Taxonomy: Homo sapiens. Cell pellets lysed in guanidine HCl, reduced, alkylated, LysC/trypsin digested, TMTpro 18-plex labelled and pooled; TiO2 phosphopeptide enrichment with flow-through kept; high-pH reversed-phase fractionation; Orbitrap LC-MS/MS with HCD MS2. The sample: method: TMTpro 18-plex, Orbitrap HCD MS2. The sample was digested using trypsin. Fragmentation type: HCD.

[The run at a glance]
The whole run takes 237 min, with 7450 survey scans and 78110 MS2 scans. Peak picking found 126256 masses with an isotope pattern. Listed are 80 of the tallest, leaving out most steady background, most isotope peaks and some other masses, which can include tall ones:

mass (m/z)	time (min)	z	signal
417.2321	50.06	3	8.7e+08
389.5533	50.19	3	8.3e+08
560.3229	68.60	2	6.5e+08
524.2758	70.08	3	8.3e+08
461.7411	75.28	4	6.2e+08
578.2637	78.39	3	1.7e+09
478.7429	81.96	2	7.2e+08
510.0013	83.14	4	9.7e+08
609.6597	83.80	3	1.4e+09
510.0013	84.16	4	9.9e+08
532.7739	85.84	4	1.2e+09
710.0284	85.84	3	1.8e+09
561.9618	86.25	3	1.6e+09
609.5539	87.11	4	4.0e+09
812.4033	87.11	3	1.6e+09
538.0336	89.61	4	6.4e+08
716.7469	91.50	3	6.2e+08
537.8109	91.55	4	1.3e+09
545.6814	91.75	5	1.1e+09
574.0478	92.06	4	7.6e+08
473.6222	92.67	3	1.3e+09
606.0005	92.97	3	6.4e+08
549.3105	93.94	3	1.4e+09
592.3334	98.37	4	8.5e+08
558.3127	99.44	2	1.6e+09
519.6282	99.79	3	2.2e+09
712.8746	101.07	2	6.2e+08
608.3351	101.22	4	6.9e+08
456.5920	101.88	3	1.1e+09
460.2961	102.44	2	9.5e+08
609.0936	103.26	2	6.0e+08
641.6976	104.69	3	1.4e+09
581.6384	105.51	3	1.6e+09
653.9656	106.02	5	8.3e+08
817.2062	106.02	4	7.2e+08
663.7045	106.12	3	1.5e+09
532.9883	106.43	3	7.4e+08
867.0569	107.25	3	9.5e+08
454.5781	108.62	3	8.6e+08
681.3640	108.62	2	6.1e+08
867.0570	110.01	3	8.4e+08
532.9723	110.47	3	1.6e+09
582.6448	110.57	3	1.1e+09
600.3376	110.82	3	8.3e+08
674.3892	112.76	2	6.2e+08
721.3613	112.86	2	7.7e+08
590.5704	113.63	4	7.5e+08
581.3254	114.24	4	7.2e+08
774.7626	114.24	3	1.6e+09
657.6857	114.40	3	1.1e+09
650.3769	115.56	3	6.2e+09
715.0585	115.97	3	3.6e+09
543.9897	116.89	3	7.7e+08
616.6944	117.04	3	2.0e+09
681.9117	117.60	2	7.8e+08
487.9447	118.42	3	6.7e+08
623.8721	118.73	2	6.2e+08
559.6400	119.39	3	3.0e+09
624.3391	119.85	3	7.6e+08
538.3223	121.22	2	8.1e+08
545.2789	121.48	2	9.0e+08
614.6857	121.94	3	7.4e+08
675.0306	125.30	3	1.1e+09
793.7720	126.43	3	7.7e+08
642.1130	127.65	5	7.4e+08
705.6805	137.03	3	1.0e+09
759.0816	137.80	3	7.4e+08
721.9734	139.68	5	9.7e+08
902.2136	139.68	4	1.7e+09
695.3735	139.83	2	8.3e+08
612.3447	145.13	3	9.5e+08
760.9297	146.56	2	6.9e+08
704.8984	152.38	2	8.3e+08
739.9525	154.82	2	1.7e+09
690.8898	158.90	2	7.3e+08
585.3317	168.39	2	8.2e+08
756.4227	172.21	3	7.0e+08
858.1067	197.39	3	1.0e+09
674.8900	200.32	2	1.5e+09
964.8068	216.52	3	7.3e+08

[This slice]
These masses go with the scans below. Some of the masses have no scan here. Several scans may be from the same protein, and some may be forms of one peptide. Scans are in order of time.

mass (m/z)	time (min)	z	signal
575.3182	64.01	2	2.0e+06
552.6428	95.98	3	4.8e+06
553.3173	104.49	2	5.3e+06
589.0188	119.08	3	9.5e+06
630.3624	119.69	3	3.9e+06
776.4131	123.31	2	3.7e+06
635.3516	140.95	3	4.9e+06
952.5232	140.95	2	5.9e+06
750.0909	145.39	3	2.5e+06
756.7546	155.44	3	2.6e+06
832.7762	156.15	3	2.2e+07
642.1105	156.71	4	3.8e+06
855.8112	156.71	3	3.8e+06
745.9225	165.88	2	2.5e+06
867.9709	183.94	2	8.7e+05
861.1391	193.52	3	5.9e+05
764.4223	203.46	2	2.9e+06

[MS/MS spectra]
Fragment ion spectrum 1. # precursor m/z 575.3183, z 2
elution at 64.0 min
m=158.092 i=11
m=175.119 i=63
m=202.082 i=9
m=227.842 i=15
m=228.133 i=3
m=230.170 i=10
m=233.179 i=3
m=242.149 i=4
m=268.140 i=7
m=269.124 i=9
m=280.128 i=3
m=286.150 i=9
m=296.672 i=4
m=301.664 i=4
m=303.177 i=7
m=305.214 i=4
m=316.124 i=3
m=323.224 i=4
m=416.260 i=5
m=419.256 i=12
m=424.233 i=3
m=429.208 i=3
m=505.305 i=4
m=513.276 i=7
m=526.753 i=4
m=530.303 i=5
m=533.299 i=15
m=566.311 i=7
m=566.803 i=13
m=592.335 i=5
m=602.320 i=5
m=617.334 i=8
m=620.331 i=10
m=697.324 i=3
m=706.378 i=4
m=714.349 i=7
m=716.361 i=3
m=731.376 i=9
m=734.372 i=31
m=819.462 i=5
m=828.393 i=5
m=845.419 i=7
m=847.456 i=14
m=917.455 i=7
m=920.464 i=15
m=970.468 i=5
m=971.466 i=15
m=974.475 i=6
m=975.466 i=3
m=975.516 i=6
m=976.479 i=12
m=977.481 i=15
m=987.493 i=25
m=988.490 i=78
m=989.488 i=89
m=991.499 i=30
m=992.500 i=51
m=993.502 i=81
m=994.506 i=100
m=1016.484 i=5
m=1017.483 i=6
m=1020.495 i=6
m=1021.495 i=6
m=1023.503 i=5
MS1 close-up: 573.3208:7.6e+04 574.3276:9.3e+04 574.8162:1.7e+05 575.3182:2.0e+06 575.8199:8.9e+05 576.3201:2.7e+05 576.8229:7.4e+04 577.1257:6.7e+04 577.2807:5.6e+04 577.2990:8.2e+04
Sequences that fit:
1. [TMTpro]-NNSNLQR, high
From: M-phase inducer phosphatase 1 (CDC25A, P30304)
Ion assignments:
- 175.119: y1
- 734.372: b4
- 533.299: b2
- 847.456: b5
- 566.803: parent-NH3²⁺
- 419.256: b1
- 158.092: y1-NH3
- 620.331: b3
- 286.150: y2-NH3
- 731.376: y6
- 617.334: y5
- 566.311: parent-H2O²⁺
- 714.349: y6-NH3
- 513.276: y4-NH3
- 303.177: y2
- 975.516: b6
- 602.320: b3-H2O
- 819.462: a5
- 530.303: y4
- 416.260: y3
- 592.335: a3
- 706.378: a4
- 305.214: whole tag
- 505.305: a2
- 316.124: int NSN
- 429.208: int NSNL
- 716.361: b4-H2O

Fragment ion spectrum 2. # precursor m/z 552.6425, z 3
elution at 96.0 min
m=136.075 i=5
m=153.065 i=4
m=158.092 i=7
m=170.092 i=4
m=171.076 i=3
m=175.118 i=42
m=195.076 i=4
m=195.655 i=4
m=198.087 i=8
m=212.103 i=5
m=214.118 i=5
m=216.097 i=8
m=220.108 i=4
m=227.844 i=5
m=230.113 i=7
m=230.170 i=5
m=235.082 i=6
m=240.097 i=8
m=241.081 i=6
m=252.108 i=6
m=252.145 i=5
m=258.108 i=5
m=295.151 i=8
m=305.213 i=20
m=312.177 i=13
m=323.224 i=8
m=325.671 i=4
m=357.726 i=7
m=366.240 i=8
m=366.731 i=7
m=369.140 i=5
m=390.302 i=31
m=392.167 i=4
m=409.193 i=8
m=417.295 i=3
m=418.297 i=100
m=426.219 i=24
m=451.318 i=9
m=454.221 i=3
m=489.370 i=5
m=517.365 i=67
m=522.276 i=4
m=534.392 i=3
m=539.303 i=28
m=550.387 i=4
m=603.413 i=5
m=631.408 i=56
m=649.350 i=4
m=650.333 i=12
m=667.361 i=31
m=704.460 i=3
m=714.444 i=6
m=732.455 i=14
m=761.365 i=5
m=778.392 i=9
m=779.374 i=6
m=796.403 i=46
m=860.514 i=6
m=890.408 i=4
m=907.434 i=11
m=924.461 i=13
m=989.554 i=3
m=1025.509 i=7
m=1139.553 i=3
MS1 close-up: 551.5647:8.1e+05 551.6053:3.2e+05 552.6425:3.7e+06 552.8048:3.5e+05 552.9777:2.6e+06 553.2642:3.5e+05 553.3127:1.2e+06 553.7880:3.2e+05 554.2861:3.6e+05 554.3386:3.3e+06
Sequences that fit:
1. [TMTpro]-IVNTQEQLNHR, high
From: Spectrin beta chain, non-erythrocytic 2 (SPTBN2, O15020)
Ion assignments:
- 418.297: b1
- 517.365: b2
- 631.408: b3
- 796.403: y6
- 175.118: y1
- 667.361: y5
- 390.302: a1
- 539.303: y4
- 426.219: y3
- 305.213: whole tag
- 732.455: b4
- 312.177: y2
- 924.461: y7
- 650.333: y5-NH3
- 907.434: y7-NH3
- 778.392: y6-H2O
- 409.193: y3-NH3
- 198.087: int NT-H2O
- 240.097: int QE-H2O
- 295.151: y2-NH3
- 216.097: int NT
- 158.092: y1-NH3
- 230.113: int TQ
- 1025.509: y8
- 714.444: b4-H2O
- 252.108: int NH
- 860.514: b5
- 779.374: y6-NH3
- 489.370: a2
- 258.108: int QE
- 212.103: int TQ-H2O
- 214.118: int VN
- 603.413: a3
- 325.671: y5-NH3²⁺
- 522.276: y4-NH3
- 454.221: y7-NH3²⁺
- 1139.553: y9
- 704.460: a4
- 989.554: b6

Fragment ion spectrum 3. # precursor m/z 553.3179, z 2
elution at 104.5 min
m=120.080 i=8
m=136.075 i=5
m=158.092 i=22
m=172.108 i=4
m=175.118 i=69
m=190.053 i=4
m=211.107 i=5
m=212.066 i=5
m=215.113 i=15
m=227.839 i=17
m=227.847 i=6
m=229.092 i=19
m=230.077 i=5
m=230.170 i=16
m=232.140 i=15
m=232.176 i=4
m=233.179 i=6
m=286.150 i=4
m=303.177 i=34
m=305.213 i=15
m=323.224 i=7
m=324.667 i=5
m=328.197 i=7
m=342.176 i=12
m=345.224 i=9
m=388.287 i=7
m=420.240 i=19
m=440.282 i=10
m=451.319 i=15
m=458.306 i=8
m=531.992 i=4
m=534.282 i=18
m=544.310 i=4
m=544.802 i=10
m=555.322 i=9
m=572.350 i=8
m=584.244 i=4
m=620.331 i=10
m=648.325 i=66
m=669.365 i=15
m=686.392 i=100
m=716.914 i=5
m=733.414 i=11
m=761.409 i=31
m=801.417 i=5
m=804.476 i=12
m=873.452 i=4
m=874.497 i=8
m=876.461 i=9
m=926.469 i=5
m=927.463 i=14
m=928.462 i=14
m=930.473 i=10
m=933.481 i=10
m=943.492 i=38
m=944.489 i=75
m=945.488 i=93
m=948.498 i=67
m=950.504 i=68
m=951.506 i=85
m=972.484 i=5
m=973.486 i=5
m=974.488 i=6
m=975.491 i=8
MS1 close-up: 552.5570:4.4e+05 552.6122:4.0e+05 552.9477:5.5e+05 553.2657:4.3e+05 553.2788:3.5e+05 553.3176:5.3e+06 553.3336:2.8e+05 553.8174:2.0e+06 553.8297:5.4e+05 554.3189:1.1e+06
Sequences that fit:
1. [TMTpro]-DNNLLGR, high
From: Heat shock 70 kDa protein 1A (HSPA1A, P0DMV8) (or a close relative)
Ion assignments:
- 686.392: y6
- 175.118: y1
- 648.325: b3
- 761.409: b4
- 158.092: y1-NH3
- 420.240: b1
- 534.282: b2
- 232.140: y2
- 215.113: y2-NH3
- 305.213: whole tag
- 669.365: y6-NH3
- 342.176: int NNL
- 733.414: a4
- 544.802: parent-NH3²⁺
- 620.331: a3
- 345.224: y3
- 555.322: y5-NH3
- 572.350: y5
- 874.497: b5
- 458.306: y4
- 328.197: y3-NH3
- 544.310: parent-H2O²⁺

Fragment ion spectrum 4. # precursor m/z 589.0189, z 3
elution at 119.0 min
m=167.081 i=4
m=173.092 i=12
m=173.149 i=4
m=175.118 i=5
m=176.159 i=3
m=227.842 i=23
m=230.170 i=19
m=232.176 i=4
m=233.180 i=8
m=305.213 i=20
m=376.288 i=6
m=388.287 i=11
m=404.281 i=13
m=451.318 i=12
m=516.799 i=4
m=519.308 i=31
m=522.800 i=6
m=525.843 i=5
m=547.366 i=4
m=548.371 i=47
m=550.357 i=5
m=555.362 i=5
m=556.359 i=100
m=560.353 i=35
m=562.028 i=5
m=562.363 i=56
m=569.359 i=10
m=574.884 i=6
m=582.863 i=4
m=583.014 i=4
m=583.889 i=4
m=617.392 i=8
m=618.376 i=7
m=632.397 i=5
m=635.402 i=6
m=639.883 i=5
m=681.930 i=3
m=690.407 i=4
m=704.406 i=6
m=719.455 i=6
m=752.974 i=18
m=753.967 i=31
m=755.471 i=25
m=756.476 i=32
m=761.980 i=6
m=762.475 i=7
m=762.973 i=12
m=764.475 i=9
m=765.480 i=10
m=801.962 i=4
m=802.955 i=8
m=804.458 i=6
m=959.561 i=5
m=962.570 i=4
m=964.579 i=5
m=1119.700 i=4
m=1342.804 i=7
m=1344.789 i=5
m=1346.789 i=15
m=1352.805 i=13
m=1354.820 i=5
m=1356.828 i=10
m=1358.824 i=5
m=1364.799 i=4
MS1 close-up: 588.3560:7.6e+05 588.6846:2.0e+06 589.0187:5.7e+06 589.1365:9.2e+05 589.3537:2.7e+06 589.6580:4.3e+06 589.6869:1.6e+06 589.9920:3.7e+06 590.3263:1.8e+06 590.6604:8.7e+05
Sequences that fit:
1. [TMTpro]-VDVK[TMTpro]S[Phospho]PK[TMTpro], high
From: Neuroblast differentiation-associated protein AHNAK (AHNAK, Q09666)
Ion assignments:
- 556.359: parent-H3PO4³⁺
- 548.371: y2
- 560.353: b5-H3PO4²⁺
- 519.308: b2
- 305.213: whole tag
- 404.281: b1
- 451.318: y1
- 617.392: y3-H3PO4
- 618.376: b3
- 574.884: y5-H3PO4²⁺
- 376.288: a1
- 525.843: b4²⁺
- 632.397: y6-H3PO4²⁺
- 1119.700: b5-H3PO4
- 583.014: parent-H2O³⁺

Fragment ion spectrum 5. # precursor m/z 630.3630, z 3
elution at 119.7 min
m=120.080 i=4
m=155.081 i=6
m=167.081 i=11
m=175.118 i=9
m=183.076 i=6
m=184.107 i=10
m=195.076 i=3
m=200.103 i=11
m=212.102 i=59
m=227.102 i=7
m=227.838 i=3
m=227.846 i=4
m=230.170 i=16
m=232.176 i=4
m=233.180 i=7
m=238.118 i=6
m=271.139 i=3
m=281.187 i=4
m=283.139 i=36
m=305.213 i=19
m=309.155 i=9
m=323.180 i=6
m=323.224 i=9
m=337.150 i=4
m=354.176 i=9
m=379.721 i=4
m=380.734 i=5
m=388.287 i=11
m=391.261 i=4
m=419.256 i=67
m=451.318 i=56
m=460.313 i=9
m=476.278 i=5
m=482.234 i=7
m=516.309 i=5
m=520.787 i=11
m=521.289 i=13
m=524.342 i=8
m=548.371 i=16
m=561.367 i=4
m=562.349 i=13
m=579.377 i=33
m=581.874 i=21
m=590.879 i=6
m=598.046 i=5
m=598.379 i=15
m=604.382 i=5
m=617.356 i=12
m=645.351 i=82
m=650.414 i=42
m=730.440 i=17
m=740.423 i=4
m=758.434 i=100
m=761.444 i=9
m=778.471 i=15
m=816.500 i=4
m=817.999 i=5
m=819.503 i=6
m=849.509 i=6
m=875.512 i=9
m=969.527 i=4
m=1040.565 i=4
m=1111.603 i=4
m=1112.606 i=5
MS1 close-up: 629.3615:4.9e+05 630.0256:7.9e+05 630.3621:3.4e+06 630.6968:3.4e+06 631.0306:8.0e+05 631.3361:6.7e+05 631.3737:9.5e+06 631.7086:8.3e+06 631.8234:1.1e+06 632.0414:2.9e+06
Sequences that fit:
1. [TMTpro]-NPELPNAAQAQK[TMTpro], high
From: SWI/SNF-related matrix-associated actin-dependent regulator of chromatin subfamily A member 5 (SMARCA5, O60264)
Ion assignments:
- 758.434: b4
- 645.351: b3
- 419.256: b1
- 212.102: int PN
- 451.318: y1
- 650.414: y3
- 283.139: int PNA
- 579.377: y2
- 305.213: whole tag
- 730.440: a4
- 778.471: y4
- 562.349: y2-NH3
- 617.356: a3
- 200.103: int AQ
- 184.107: int PN-CO
- 761.444: y4-NH3
- 354.176: int PNAA
- 482.234: int PNAAQ
- 227.102: int PE
- 849.509: y5
- 516.309: b2
- 1040.565: b7
- 969.527: b6
- 740.423: b4-H2O
- 391.261: a1
- 1111.603: b8
- 561.367: y2-H2O
- 271.139: int AAQ

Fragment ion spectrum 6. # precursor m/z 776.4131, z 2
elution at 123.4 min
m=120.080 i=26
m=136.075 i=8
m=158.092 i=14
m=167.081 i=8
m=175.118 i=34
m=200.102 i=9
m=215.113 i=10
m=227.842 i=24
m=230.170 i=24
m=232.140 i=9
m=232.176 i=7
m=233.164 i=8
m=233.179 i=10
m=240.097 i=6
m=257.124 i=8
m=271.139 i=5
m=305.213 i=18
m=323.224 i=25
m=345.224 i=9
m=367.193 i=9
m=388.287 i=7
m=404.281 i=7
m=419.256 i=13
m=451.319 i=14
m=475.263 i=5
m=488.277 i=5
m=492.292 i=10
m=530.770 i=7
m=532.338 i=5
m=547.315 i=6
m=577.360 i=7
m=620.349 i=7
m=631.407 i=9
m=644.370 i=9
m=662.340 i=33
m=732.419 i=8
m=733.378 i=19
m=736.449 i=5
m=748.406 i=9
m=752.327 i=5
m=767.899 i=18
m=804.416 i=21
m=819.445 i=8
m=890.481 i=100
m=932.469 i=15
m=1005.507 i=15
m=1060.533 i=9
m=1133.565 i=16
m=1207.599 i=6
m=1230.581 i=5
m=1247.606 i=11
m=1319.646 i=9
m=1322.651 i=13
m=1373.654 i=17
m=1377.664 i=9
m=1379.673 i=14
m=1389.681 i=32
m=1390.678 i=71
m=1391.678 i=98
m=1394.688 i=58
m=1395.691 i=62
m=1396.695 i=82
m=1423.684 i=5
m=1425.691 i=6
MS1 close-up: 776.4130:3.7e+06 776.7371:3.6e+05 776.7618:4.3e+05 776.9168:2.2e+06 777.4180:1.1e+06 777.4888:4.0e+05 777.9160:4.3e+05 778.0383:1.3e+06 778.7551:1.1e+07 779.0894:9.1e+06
Sequences that fit:
1. [TMTpro]-NQDAAQQFLGR, high
From: Spectrin beta chain, non-erythrocytic 2 (SPTBN2, O15020)
Ion assignments:
- 890.481: y8
- 175.118: y1
- 662.340: b3
- 120.080: F immonium
- 804.416: b5
- 733.378: b4
- 767.899: parent-NH3²⁺
- 305.213: whole tag
- 1133.565: y10
- 1005.507: y9
- 932.469: b6
- 158.092: y1-NH3
- 419.256: b1
- 215.113: y2-NH3
- 492.292: y4
- 232.140: y2
- 1060.533: b7
- 748.406: y6
- 345.224: y3
- 819.445: y7
- 620.349: y5
- 547.315: b2
- 1207.599: b8
- 475.263: y4-NH3
- 271.139: int AAQ

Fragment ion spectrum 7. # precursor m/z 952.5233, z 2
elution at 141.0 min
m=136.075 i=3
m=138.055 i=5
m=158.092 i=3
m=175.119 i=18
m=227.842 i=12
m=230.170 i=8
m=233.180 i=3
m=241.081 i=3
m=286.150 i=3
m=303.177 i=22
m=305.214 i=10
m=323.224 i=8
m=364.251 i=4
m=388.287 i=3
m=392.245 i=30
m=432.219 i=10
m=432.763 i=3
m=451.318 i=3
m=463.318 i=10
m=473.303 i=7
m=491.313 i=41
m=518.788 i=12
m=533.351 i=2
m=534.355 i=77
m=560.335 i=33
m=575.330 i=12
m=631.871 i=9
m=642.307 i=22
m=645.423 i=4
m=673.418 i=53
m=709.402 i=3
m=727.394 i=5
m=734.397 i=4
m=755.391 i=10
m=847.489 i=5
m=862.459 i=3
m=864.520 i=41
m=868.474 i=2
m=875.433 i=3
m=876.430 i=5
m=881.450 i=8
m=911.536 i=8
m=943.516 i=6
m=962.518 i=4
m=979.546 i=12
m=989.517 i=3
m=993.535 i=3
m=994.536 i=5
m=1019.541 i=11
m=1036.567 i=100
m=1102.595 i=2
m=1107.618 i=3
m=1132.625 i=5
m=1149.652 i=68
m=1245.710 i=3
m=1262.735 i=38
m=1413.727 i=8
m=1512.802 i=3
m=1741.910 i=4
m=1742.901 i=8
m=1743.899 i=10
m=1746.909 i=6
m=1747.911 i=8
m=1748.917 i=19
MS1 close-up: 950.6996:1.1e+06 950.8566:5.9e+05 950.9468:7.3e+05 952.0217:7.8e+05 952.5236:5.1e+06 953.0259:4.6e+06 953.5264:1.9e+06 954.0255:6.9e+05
Sequences that fit:
1. [TMTpro]-SVC[Trioxidation]LIGDK[TMTpro]EQR, fairly high
From: SWI/SNF-related matrix-associated actin-dependent regulator of chromatin subfamily A member 5 (SMARCA5, O60264)
Ion assignments:
- 1036.567: y6
- 1149.652: y7
- 864.520: y4
- 491.313: b2
- 1262.735: y8
- 392.245: b1
- 642.307: b3
- 303.177: y2
- 175.119: y1
- 518.788: y6²⁺
- 575.330: y7²⁺
- 979.546: y5
- 1019.541: y6-NH3
- 463.318: a2
- 755.391: b4
- 432.219: y3
- 305.214: whole tag
- 631.871: y8²⁺
- 1413.727: y9
- 473.303: b2-H2O
- 943.516: parent-H2O²⁺
- 847.489: y4-NH3
- 1132.625: y7-NH3
- 727.394: a4
- 364.251: a1
- 734.397: int GDK[TMTpro]E
- 962.518: y5-NH3
- 1245.710: y8-NH3
- 1512.802: y10
- 158.092: y1-NH3
- 286.150: y2-NH3
- 868.474: b5

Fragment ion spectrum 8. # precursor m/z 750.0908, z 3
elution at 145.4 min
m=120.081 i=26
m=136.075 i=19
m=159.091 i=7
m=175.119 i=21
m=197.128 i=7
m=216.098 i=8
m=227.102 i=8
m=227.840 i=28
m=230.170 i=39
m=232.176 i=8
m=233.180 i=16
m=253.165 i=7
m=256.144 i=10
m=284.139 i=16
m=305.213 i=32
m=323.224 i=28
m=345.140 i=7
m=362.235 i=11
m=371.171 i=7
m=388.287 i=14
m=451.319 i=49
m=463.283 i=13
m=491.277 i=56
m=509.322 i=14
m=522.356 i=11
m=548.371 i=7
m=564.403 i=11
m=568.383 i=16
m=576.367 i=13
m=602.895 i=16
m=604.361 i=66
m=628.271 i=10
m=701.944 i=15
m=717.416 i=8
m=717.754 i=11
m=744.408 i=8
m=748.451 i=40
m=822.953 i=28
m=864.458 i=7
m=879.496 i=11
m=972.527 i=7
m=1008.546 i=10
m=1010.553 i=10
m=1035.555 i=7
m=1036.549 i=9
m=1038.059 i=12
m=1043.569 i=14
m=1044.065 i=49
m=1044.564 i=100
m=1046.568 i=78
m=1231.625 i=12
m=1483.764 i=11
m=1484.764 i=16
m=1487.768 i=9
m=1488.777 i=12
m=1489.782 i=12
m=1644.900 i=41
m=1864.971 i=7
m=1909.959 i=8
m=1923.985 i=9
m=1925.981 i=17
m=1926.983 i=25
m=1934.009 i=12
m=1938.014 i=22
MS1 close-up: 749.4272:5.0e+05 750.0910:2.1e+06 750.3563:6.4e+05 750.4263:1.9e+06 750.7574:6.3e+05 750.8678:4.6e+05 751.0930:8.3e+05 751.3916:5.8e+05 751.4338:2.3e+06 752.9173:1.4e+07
Sequences that fit:
1. [TMTpro]-GEIPWSQELRPEAK[TMTpro], high
From: 3-phosphoinositide-dependent protein kinase 1 (PDPK1, O15530)
Ion assignments:
- 604.361: b3
- 491.277: b2
- 451.319: y1
- 1644.900: y11
- 748.451: y4
- 305.213: whole tag
- 822.953: y11²⁺
- 509.322: y6²⁺
- 576.367: a3
- 463.283: a2
- 1231.625: b8
- 362.235: b1
- 522.356: y2
- 879.496: y12²⁺
- 628.271: int PWSQE
- 744.408: parent-NH3³⁺
- 159.091: W immonium
- 345.140: int SQE
- 371.171: int PWS
- 253.165: y2-NH3²⁺

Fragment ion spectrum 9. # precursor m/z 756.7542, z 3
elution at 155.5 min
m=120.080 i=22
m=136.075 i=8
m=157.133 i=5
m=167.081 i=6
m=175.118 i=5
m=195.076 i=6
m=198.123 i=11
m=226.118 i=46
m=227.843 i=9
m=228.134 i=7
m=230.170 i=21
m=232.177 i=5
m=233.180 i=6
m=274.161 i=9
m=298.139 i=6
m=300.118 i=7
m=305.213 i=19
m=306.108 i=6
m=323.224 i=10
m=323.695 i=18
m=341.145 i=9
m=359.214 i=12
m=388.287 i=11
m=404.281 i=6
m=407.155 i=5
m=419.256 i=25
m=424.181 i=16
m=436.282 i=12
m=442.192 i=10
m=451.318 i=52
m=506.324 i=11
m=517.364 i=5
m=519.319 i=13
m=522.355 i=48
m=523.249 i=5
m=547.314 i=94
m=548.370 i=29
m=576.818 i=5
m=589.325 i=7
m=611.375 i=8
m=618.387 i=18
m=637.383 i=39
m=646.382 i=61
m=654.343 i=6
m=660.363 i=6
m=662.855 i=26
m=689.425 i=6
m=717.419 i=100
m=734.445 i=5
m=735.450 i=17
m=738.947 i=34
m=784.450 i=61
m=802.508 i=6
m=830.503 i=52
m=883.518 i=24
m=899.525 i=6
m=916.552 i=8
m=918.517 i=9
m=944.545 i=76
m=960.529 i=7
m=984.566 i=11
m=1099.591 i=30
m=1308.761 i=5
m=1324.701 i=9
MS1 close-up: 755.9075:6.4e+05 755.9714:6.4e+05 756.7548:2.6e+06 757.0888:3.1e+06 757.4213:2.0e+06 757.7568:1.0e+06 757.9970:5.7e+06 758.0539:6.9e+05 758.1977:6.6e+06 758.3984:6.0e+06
Sequences that fit:
1. [TMTpro]-NQVALNPQN[Deamidated]TVFDAK[TMTpro], high
From: Heat shock 70 kDa protein 1A (HSPA1A, P0DMV8)
Ion assignments:
- 717.419: b4
- 547.314: b2
- 944.545: b6
- 646.382: b3
- 784.450: y4
- 830.503: b5
- 451.318: y1
- 522.355: y2
- 226.118: int PQ
- 637.383: y3
- 1099.591: y7
- 662.855: y9²⁺
- 419.256: b1
- 883.518: y5
- 120.080: F immonium
- 305.213: whole tag
- 618.387: a3
- 519.319: a2
- 198.123: int PQ-CO
- 984.566: y6
- 442.192: int PQN[Deamidated]T
- 1324.701: y9
- 341.145: int PQN[Deamidated]
- 916.552: a6
- 228.134: int QV
- 689.425: a4
- 654.343: y9-NH3²⁺
- 802.508: a5

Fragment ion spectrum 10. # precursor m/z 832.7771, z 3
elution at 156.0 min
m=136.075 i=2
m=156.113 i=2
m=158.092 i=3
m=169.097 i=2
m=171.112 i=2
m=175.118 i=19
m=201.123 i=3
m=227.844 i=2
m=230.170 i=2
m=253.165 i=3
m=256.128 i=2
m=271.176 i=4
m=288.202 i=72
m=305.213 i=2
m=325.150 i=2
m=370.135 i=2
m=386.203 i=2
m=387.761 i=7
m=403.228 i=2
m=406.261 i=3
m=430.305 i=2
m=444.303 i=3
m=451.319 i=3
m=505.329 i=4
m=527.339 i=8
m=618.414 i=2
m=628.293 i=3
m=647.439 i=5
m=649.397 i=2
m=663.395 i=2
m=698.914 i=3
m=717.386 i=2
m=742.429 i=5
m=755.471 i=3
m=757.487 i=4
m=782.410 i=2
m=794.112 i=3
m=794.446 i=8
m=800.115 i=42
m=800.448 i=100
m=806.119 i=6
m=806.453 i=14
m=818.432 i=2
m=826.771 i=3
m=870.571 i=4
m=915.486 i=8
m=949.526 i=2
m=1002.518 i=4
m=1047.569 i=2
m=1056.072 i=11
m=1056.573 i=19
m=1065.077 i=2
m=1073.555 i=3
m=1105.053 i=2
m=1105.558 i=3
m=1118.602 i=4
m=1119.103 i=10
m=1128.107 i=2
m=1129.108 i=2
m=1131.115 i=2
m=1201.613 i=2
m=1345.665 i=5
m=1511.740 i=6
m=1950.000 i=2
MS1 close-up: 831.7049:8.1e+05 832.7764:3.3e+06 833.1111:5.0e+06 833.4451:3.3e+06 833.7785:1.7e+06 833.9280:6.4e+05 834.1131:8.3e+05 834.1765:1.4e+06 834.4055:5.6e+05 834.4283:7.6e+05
Sequences that fit:
1. [TMTpro]-TVIRLPS[Phospho]GSGAASPTGSAVDIR, high
From: Neuroblast differentiation-associated protein AHNAK (AHNAK, Q09666)
Ion assignments:
- 800.448: parent-H3PO4³⁺ M+1
- 288.202: y2
- 800.115: parent-H3PO4³⁺
- 175.118: y1
- 1056.573: b20-H3PO4²⁺ M+1
- 1056.072: b20-H3PO4²⁺
- 527.339: b7-H3PO4²⁺
- 915.486: y9
- 387.761: b4²⁺
- 1511.740: y17-H3PO4
- 1345.665: y15
- 742.429: b13-H3PO4²⁺
- 757.487: b4-NH3
- 505.329: b2
- 1002.518: y10
- 271.176: y2-NH3
- 870.571: b5-NH3
- 158.092: y1-NH3
- 826.771: parent-H2O³⁺
- 1105.558: b20²⁺ M+1
- 406.261: b1
- 1073.555: y11
- 698.914: b12-H3PO4²⁺
- 444.303: b5²⁺
- 663.395: b11-H3PO4²⁺
- 717.386: y7
- 305.213: whole tag
- 1201.613: y13
- 618.414: b3
- 818.432: y8
- 171.112: int AV
- 386.203: y3-NH3
- 403.228: y3
- 782.410: b13-H2O²⁺
- 1105.053: b20²⁺
- 256.128: int ASP

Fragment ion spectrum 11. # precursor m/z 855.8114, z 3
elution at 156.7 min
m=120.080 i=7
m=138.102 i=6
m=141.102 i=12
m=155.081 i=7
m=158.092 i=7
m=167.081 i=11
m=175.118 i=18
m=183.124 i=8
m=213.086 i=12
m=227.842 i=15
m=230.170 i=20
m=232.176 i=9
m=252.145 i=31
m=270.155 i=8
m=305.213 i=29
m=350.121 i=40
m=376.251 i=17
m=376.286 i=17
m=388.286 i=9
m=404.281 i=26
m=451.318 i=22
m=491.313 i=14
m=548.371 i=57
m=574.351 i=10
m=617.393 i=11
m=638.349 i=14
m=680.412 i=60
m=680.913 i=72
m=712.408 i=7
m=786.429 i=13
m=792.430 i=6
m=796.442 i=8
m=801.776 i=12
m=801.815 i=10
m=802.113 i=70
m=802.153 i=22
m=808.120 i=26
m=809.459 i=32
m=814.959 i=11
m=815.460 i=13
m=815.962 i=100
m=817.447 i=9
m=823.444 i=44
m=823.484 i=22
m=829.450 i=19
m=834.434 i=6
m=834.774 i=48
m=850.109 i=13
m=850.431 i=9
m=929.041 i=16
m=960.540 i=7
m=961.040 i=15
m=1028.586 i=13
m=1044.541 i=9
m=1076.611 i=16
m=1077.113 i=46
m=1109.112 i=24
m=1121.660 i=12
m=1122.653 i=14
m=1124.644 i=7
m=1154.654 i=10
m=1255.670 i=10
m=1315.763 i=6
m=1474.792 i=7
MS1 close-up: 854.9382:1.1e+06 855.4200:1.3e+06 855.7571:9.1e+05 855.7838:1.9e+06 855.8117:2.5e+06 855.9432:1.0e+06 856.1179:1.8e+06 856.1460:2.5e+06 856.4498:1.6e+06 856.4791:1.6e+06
Sequences that fit:
1. [TMTpro]-VSM[Oxidation]PDVELNLK[TMTpro]S[Phospho]PK[TMTpro], fairly high
From: Neuroblast differentiation-associated protein AHNAK (AHNAK, Q09666)
Ion assignments:
- 548.371: y2
- 305.213: whole tag
- 404.281: b1
- 451.318: y1
- 376.286: a1
- 491.313: b2
- 638.349: b3
- 786.429: b5-CH4SO
- 617.393: y3-H3PO4
- 574.351: b3-CH4SO
- 850.431: b5
- 960.540: b12-H3PO4²⁺

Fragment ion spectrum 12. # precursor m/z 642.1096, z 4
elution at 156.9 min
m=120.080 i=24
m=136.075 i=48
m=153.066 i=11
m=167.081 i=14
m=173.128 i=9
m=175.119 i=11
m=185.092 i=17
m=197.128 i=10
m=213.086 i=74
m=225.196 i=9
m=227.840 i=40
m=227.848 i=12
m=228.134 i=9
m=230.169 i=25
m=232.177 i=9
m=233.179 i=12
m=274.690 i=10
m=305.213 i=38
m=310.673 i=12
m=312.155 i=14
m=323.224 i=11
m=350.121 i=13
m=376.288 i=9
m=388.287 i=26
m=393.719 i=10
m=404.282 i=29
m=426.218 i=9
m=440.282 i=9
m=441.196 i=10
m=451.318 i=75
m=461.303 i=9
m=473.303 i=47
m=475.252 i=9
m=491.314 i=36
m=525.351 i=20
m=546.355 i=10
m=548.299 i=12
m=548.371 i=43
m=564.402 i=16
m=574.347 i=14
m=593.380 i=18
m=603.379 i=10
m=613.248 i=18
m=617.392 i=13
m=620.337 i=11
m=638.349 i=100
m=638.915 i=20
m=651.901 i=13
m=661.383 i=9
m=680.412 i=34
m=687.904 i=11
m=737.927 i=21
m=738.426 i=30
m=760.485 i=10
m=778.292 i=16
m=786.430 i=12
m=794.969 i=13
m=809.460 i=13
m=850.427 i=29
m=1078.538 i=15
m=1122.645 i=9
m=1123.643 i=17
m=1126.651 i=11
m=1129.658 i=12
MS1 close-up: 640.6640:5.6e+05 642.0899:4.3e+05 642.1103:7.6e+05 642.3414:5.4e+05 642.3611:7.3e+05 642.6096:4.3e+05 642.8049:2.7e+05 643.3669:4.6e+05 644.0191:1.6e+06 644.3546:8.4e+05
Same neutral mass as scan 11, at another charge and at about the same time. Recurring here: that scan's b1, b2, b3, b5, y1 and y2.
Sequences that fit:
1. [TMTpro]-VSM[Oxidation]PDVELNLK[TMTpro]S[Phospho]PK[TMTpro], high
From: Neuroblast differentiation-associated protein AHNAK (AHNAK, Q09666)
Ion assignments:
- 638.349: b3
- 451.318: y1
- 473.303: b2-H2O
- 548.371: y2
- 305.213: whole tag
- 491.314: b2
- 850.427: b5
- 404.282: b1
- 638.915: y6-H3PO4²⁺
- 525.351: y4-H3PO4²⁺
- 1078.538: b7
- 312.155: int PDV
- 574.347: b3-CH4SO
- 617.392: y3-H3PO4
- 786.430: b5-CH4SO
- 1129.658: y4-H2O
- 620.337: b3-H2O
- 687.904: y6²⁺
- 441.196: int PDVE
- 274.690: y2²⁺
- 376.288: a1

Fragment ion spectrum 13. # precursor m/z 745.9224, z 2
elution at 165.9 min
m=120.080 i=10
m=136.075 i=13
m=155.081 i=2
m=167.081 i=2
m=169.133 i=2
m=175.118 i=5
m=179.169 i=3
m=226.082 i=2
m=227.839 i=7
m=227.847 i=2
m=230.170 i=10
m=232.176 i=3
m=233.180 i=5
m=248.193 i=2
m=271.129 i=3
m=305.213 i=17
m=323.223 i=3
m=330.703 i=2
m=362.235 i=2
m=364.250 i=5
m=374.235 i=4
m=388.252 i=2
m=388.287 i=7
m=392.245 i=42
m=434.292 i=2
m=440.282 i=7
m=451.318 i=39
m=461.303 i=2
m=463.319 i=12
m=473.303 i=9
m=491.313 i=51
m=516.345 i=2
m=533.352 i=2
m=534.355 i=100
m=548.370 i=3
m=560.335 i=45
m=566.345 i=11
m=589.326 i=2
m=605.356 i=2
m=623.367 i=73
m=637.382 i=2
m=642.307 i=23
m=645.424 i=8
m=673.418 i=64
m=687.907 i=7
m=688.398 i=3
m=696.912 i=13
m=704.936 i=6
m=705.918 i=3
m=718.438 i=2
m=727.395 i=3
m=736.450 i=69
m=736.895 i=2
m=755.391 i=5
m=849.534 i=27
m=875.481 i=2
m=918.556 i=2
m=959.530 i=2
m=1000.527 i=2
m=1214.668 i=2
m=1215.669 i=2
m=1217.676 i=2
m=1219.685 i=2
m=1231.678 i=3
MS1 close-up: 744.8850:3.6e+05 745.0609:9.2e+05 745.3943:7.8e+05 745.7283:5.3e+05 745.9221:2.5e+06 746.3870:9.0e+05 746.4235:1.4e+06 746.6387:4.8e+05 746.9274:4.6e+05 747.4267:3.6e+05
Relative to scan 7, this peptide measures about 413.20 Da lighter. Shared peaks include that scan's b1, b2, b3 and b4. Shifted by that mass: scan 7's y4 to 451.318 (y1 here), y5 to 566.345 (y2 here), y6 to 623.367 (y3 here), y7 to 736.450 (y4 here), y8 to 849.534 (y5 here).
Sequences that fit:
1. [TMTpro]-SVC[Trioxidation]LIGDK[TMTpro], fairly high
From: SWI/SNF-related matrix-associated actin-dependent regulator of chromatin subfamily A member 5 (SMARCA5, O60264)
Ion assignments:
- 623.367: y3
- 736.450: y4
- 491.313: b2
- 392.245: b1
- 451.318: y1
- 849.534: y5
- 642.307: b3
- 305.213: whole tag
- 463.319: a2
- 566.345: y2
- 473.303: b2-H2O
- 755.391: b4
- 364.250: a1
- 727.395: a4
- 434.292: y1-NH3
- 605.356: y3-H2O
- 1000.527: y6
- 718.438: y4-H2O

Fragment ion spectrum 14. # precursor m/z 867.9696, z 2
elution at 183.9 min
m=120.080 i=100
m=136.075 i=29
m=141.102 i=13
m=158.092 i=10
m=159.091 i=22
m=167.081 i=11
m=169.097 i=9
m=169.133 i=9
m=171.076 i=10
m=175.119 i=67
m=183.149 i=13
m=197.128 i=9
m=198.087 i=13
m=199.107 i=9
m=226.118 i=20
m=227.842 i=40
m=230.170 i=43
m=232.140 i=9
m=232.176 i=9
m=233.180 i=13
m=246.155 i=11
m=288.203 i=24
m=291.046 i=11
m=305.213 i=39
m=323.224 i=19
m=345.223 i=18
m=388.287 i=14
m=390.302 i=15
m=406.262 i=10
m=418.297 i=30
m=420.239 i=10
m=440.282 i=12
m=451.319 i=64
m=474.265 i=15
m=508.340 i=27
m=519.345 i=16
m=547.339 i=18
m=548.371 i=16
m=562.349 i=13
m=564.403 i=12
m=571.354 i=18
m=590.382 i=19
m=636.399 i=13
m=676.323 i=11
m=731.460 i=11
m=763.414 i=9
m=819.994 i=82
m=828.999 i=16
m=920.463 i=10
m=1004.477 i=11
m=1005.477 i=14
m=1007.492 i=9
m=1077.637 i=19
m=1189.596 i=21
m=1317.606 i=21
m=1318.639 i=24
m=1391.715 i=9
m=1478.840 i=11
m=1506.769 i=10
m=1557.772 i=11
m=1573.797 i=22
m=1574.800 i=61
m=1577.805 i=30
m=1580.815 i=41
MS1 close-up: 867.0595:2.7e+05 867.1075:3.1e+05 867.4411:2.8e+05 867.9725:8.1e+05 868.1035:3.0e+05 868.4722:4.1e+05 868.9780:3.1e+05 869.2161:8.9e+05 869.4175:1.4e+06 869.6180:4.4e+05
Sequences that fit:
1. [TMTpro]-LEALGTGWEELGR, high
From: Spectrin beta chain, non-erythrocytic 2 (SPTBN2, O15020)
Ion assignments:
- 175.119: y1
- 305.213: whole tag
- 418.297: b1
- 159.091: W immonium
- 590.382: a3
- 345.223: y3
- 547.339: b2
- 519.345: a2
- 474.265: y4
- 390.302: a1
- 1004.477: y9
- 731.460: b4
- 158.092: y1-NH3
- 232.140: y2

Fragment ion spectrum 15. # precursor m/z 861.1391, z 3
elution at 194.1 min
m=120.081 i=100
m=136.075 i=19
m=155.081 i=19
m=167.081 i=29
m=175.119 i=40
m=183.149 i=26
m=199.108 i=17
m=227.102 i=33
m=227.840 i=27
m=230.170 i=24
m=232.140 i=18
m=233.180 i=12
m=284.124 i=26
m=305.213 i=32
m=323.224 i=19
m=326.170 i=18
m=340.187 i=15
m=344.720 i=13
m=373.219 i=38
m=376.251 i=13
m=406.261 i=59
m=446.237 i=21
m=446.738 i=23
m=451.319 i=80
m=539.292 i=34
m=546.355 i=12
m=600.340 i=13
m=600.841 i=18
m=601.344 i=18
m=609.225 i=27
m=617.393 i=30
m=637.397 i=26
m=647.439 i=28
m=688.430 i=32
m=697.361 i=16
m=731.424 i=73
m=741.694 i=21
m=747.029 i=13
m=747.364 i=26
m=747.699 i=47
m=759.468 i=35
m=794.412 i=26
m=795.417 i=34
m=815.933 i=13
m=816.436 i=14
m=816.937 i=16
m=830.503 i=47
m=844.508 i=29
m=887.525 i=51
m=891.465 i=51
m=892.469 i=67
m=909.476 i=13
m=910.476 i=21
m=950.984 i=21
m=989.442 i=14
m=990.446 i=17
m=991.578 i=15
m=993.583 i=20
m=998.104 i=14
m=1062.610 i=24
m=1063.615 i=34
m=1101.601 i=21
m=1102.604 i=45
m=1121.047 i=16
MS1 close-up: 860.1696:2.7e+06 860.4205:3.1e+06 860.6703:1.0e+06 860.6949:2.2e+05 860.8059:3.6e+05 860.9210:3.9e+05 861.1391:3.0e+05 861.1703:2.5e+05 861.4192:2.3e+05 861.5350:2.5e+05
Sequences that fit:
1. [TMTpro]-ALGAAAAGPELAELQEM[Oxidation]WK[TMTpro] picked at isotope +1, high
From: Spectrin beta chain, non-erythrocytic 2 (SPTBN2, O15020)
Ion assignments:
- 451.319: y1
- 887.525: b8
- 830.503: b7
- 759.468: b6
- 305.213: whole tag
- 688.430: b5
- 617.393: b4
- 637.397: y2
- 376.251: b1
- 546.355: b3

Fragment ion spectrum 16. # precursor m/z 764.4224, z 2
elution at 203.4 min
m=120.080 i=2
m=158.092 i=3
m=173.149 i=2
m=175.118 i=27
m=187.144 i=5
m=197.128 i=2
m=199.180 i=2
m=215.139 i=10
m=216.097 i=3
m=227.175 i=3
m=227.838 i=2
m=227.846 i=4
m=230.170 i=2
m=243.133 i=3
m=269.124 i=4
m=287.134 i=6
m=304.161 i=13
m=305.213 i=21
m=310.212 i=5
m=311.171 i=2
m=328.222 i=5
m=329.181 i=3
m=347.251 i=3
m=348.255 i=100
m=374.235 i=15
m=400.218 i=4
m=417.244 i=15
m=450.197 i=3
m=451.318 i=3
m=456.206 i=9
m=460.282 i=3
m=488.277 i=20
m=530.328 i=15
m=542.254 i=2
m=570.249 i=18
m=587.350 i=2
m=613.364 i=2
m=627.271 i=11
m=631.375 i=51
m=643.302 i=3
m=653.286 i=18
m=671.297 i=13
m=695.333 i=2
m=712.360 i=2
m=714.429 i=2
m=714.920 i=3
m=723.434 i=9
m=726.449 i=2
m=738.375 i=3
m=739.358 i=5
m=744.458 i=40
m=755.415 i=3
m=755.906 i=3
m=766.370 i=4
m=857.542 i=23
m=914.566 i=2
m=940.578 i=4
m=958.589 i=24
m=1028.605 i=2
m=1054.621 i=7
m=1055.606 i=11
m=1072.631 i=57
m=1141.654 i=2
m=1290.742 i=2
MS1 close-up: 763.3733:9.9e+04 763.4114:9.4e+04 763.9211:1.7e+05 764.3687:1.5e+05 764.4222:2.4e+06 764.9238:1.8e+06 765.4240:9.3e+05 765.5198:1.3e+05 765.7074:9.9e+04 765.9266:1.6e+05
Sequences that fit:
1. [TMTpro]-C[Trioxidation]NTLITLIER, fairly high
From: SWI/SNF-related matrix-associated actin-dependent regulator of chromatin subfamily A member 5 (SMARCA5, O60264)
Ion assignments:
- 1072.631: y9
- 631.375: y5
- 744.458: y6
- 175.118: y1
- 958.589: y8
- 857.542: y7
- 305.213: whole tag
- 570.249: b2
- 653.286: b3-H2O
- 417.244: y3
- 530.328: y4
- 304.161: y2
- 671.297: b3
- 1055.606: y9-NH3
- 215.139: int TL
- 456.206: b1
- 1054.621: y9-H2O
- 287.134: y2-NH3
- 328.222: int TLI
- 310.212: int TLI-H2O
- 187.144: int TL-CO
- 766.370: b4-H2O
- 940.578: y8-H2O
- 400.218: y3-NH3
- 755.906: parent-NH3²⁺
- 158.092: y1-NH3
- 216.097: int NT
- 243.133: int IE
- 643.302: a3
- 227.175: int LI
- 755.415: parent-H2O²⁺
- 329.181: int NTL
- 542.254: a2
- 197.128: int TL-H2O
- 199.180: int LI-CO
- 613.364: y5-H2O
- 311.171: int NTL-H2O
- 726.449: y6-H2O

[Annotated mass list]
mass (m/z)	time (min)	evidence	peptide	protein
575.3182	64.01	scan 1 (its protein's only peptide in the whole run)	[TMTpro]-NNSNLQR	CDC25A (rests on one peptide)
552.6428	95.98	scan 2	[TMTpro]-IVNTQEQLNHR	SPTBN2
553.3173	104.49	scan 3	[TMTpro]-DNNLLGR	HSPA1A (or a close relative)
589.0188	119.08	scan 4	[TMTpro]-VDVK[TMTpro]S[Phospho]PK[TMTpro]	AHNAK
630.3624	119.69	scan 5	[TMTpro]-NPELPNAAQAQK[TMTpro]	SMARCA5
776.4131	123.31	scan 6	[TMTpro]-NQDAAQQFLGR	SPTBN2
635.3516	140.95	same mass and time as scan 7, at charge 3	[TMTpro]-SVC[Trioxidation]LIGDK[TMTpro]EQR	SMARCA5
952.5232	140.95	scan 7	[TMTpro]-SVC[Trioxidation]LIGDK[TMTpro]EQR	SMARCA5
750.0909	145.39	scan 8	[TMTpro]-GEIPWSQELRPEAK[TMTpro]	PDPK1
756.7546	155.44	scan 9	[TMTpro]-NQVALNPQN[Deamidated]TVFDAK[TMTpro]	HSPA1A
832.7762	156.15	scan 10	[TMTpro]-TVIRLPS[Phospho]GSGAASPTGSAVDIR	AHNAK
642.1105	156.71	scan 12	[TMTpro]-VSM[Oxidation]PDVELNLK[TMTpro]S[Phospho]PK[TMTpro]	AHNAK
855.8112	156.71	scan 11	[TMTpro]-VSM[Oxidation]PDVELNLK[TMTpro]S[Phospho]PK[TMTpro]	AHNAK
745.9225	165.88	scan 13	[TMTpro]-SVC[Trioxidation]LIGDK[TMTpro]	SMARCA5
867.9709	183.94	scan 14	[TMTpro]-LEALGTGWEELGR	SPTBN2
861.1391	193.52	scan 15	[TMTpro]-ALGAAAAGPELAELQEM[Oxidation]WK[TMTpro] picked at isotope +1	SPTBN2
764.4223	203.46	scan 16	[TMTpro]-C[Trioxidation]NTLITLIER	SMARCA5

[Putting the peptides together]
- Scans 2, 6, 14 and 15: 4 peptides of Spectrin beta chain, non-erythrocytic 2 (SPTBN2, O15020). These scans cover residues 929-939, 1147-1159, 1263-1273 and 1553-1571 of its 2390 residues.
- Scans 3 and 9: 2 peptides of Heat shock 70 kDa protein 1A (HSPA1A, P0DMV8). These scans cover residues 57-71 and 452-458 of its 641 residues. 1 of the peptides could also come from a close relative.
- Scans 4, 10, 11 and 12: 3 peptides of Neuroblast differentiation-associated protein AHNAK (AHNAK, Q09666). These scans cover residues 204-225, 3415-3428 and 5073-5079 of its 5890 residues.
- Scans 5, 7, 13 and 16: 4 peptides of SWI/SNF-related matrix-associated actin-dependent regulator of chromatin subfamily A member 5 (SMARCA5, O60264). These scans cover residues 257-267, 803-814 and 1001-1010 of its 1052 residues.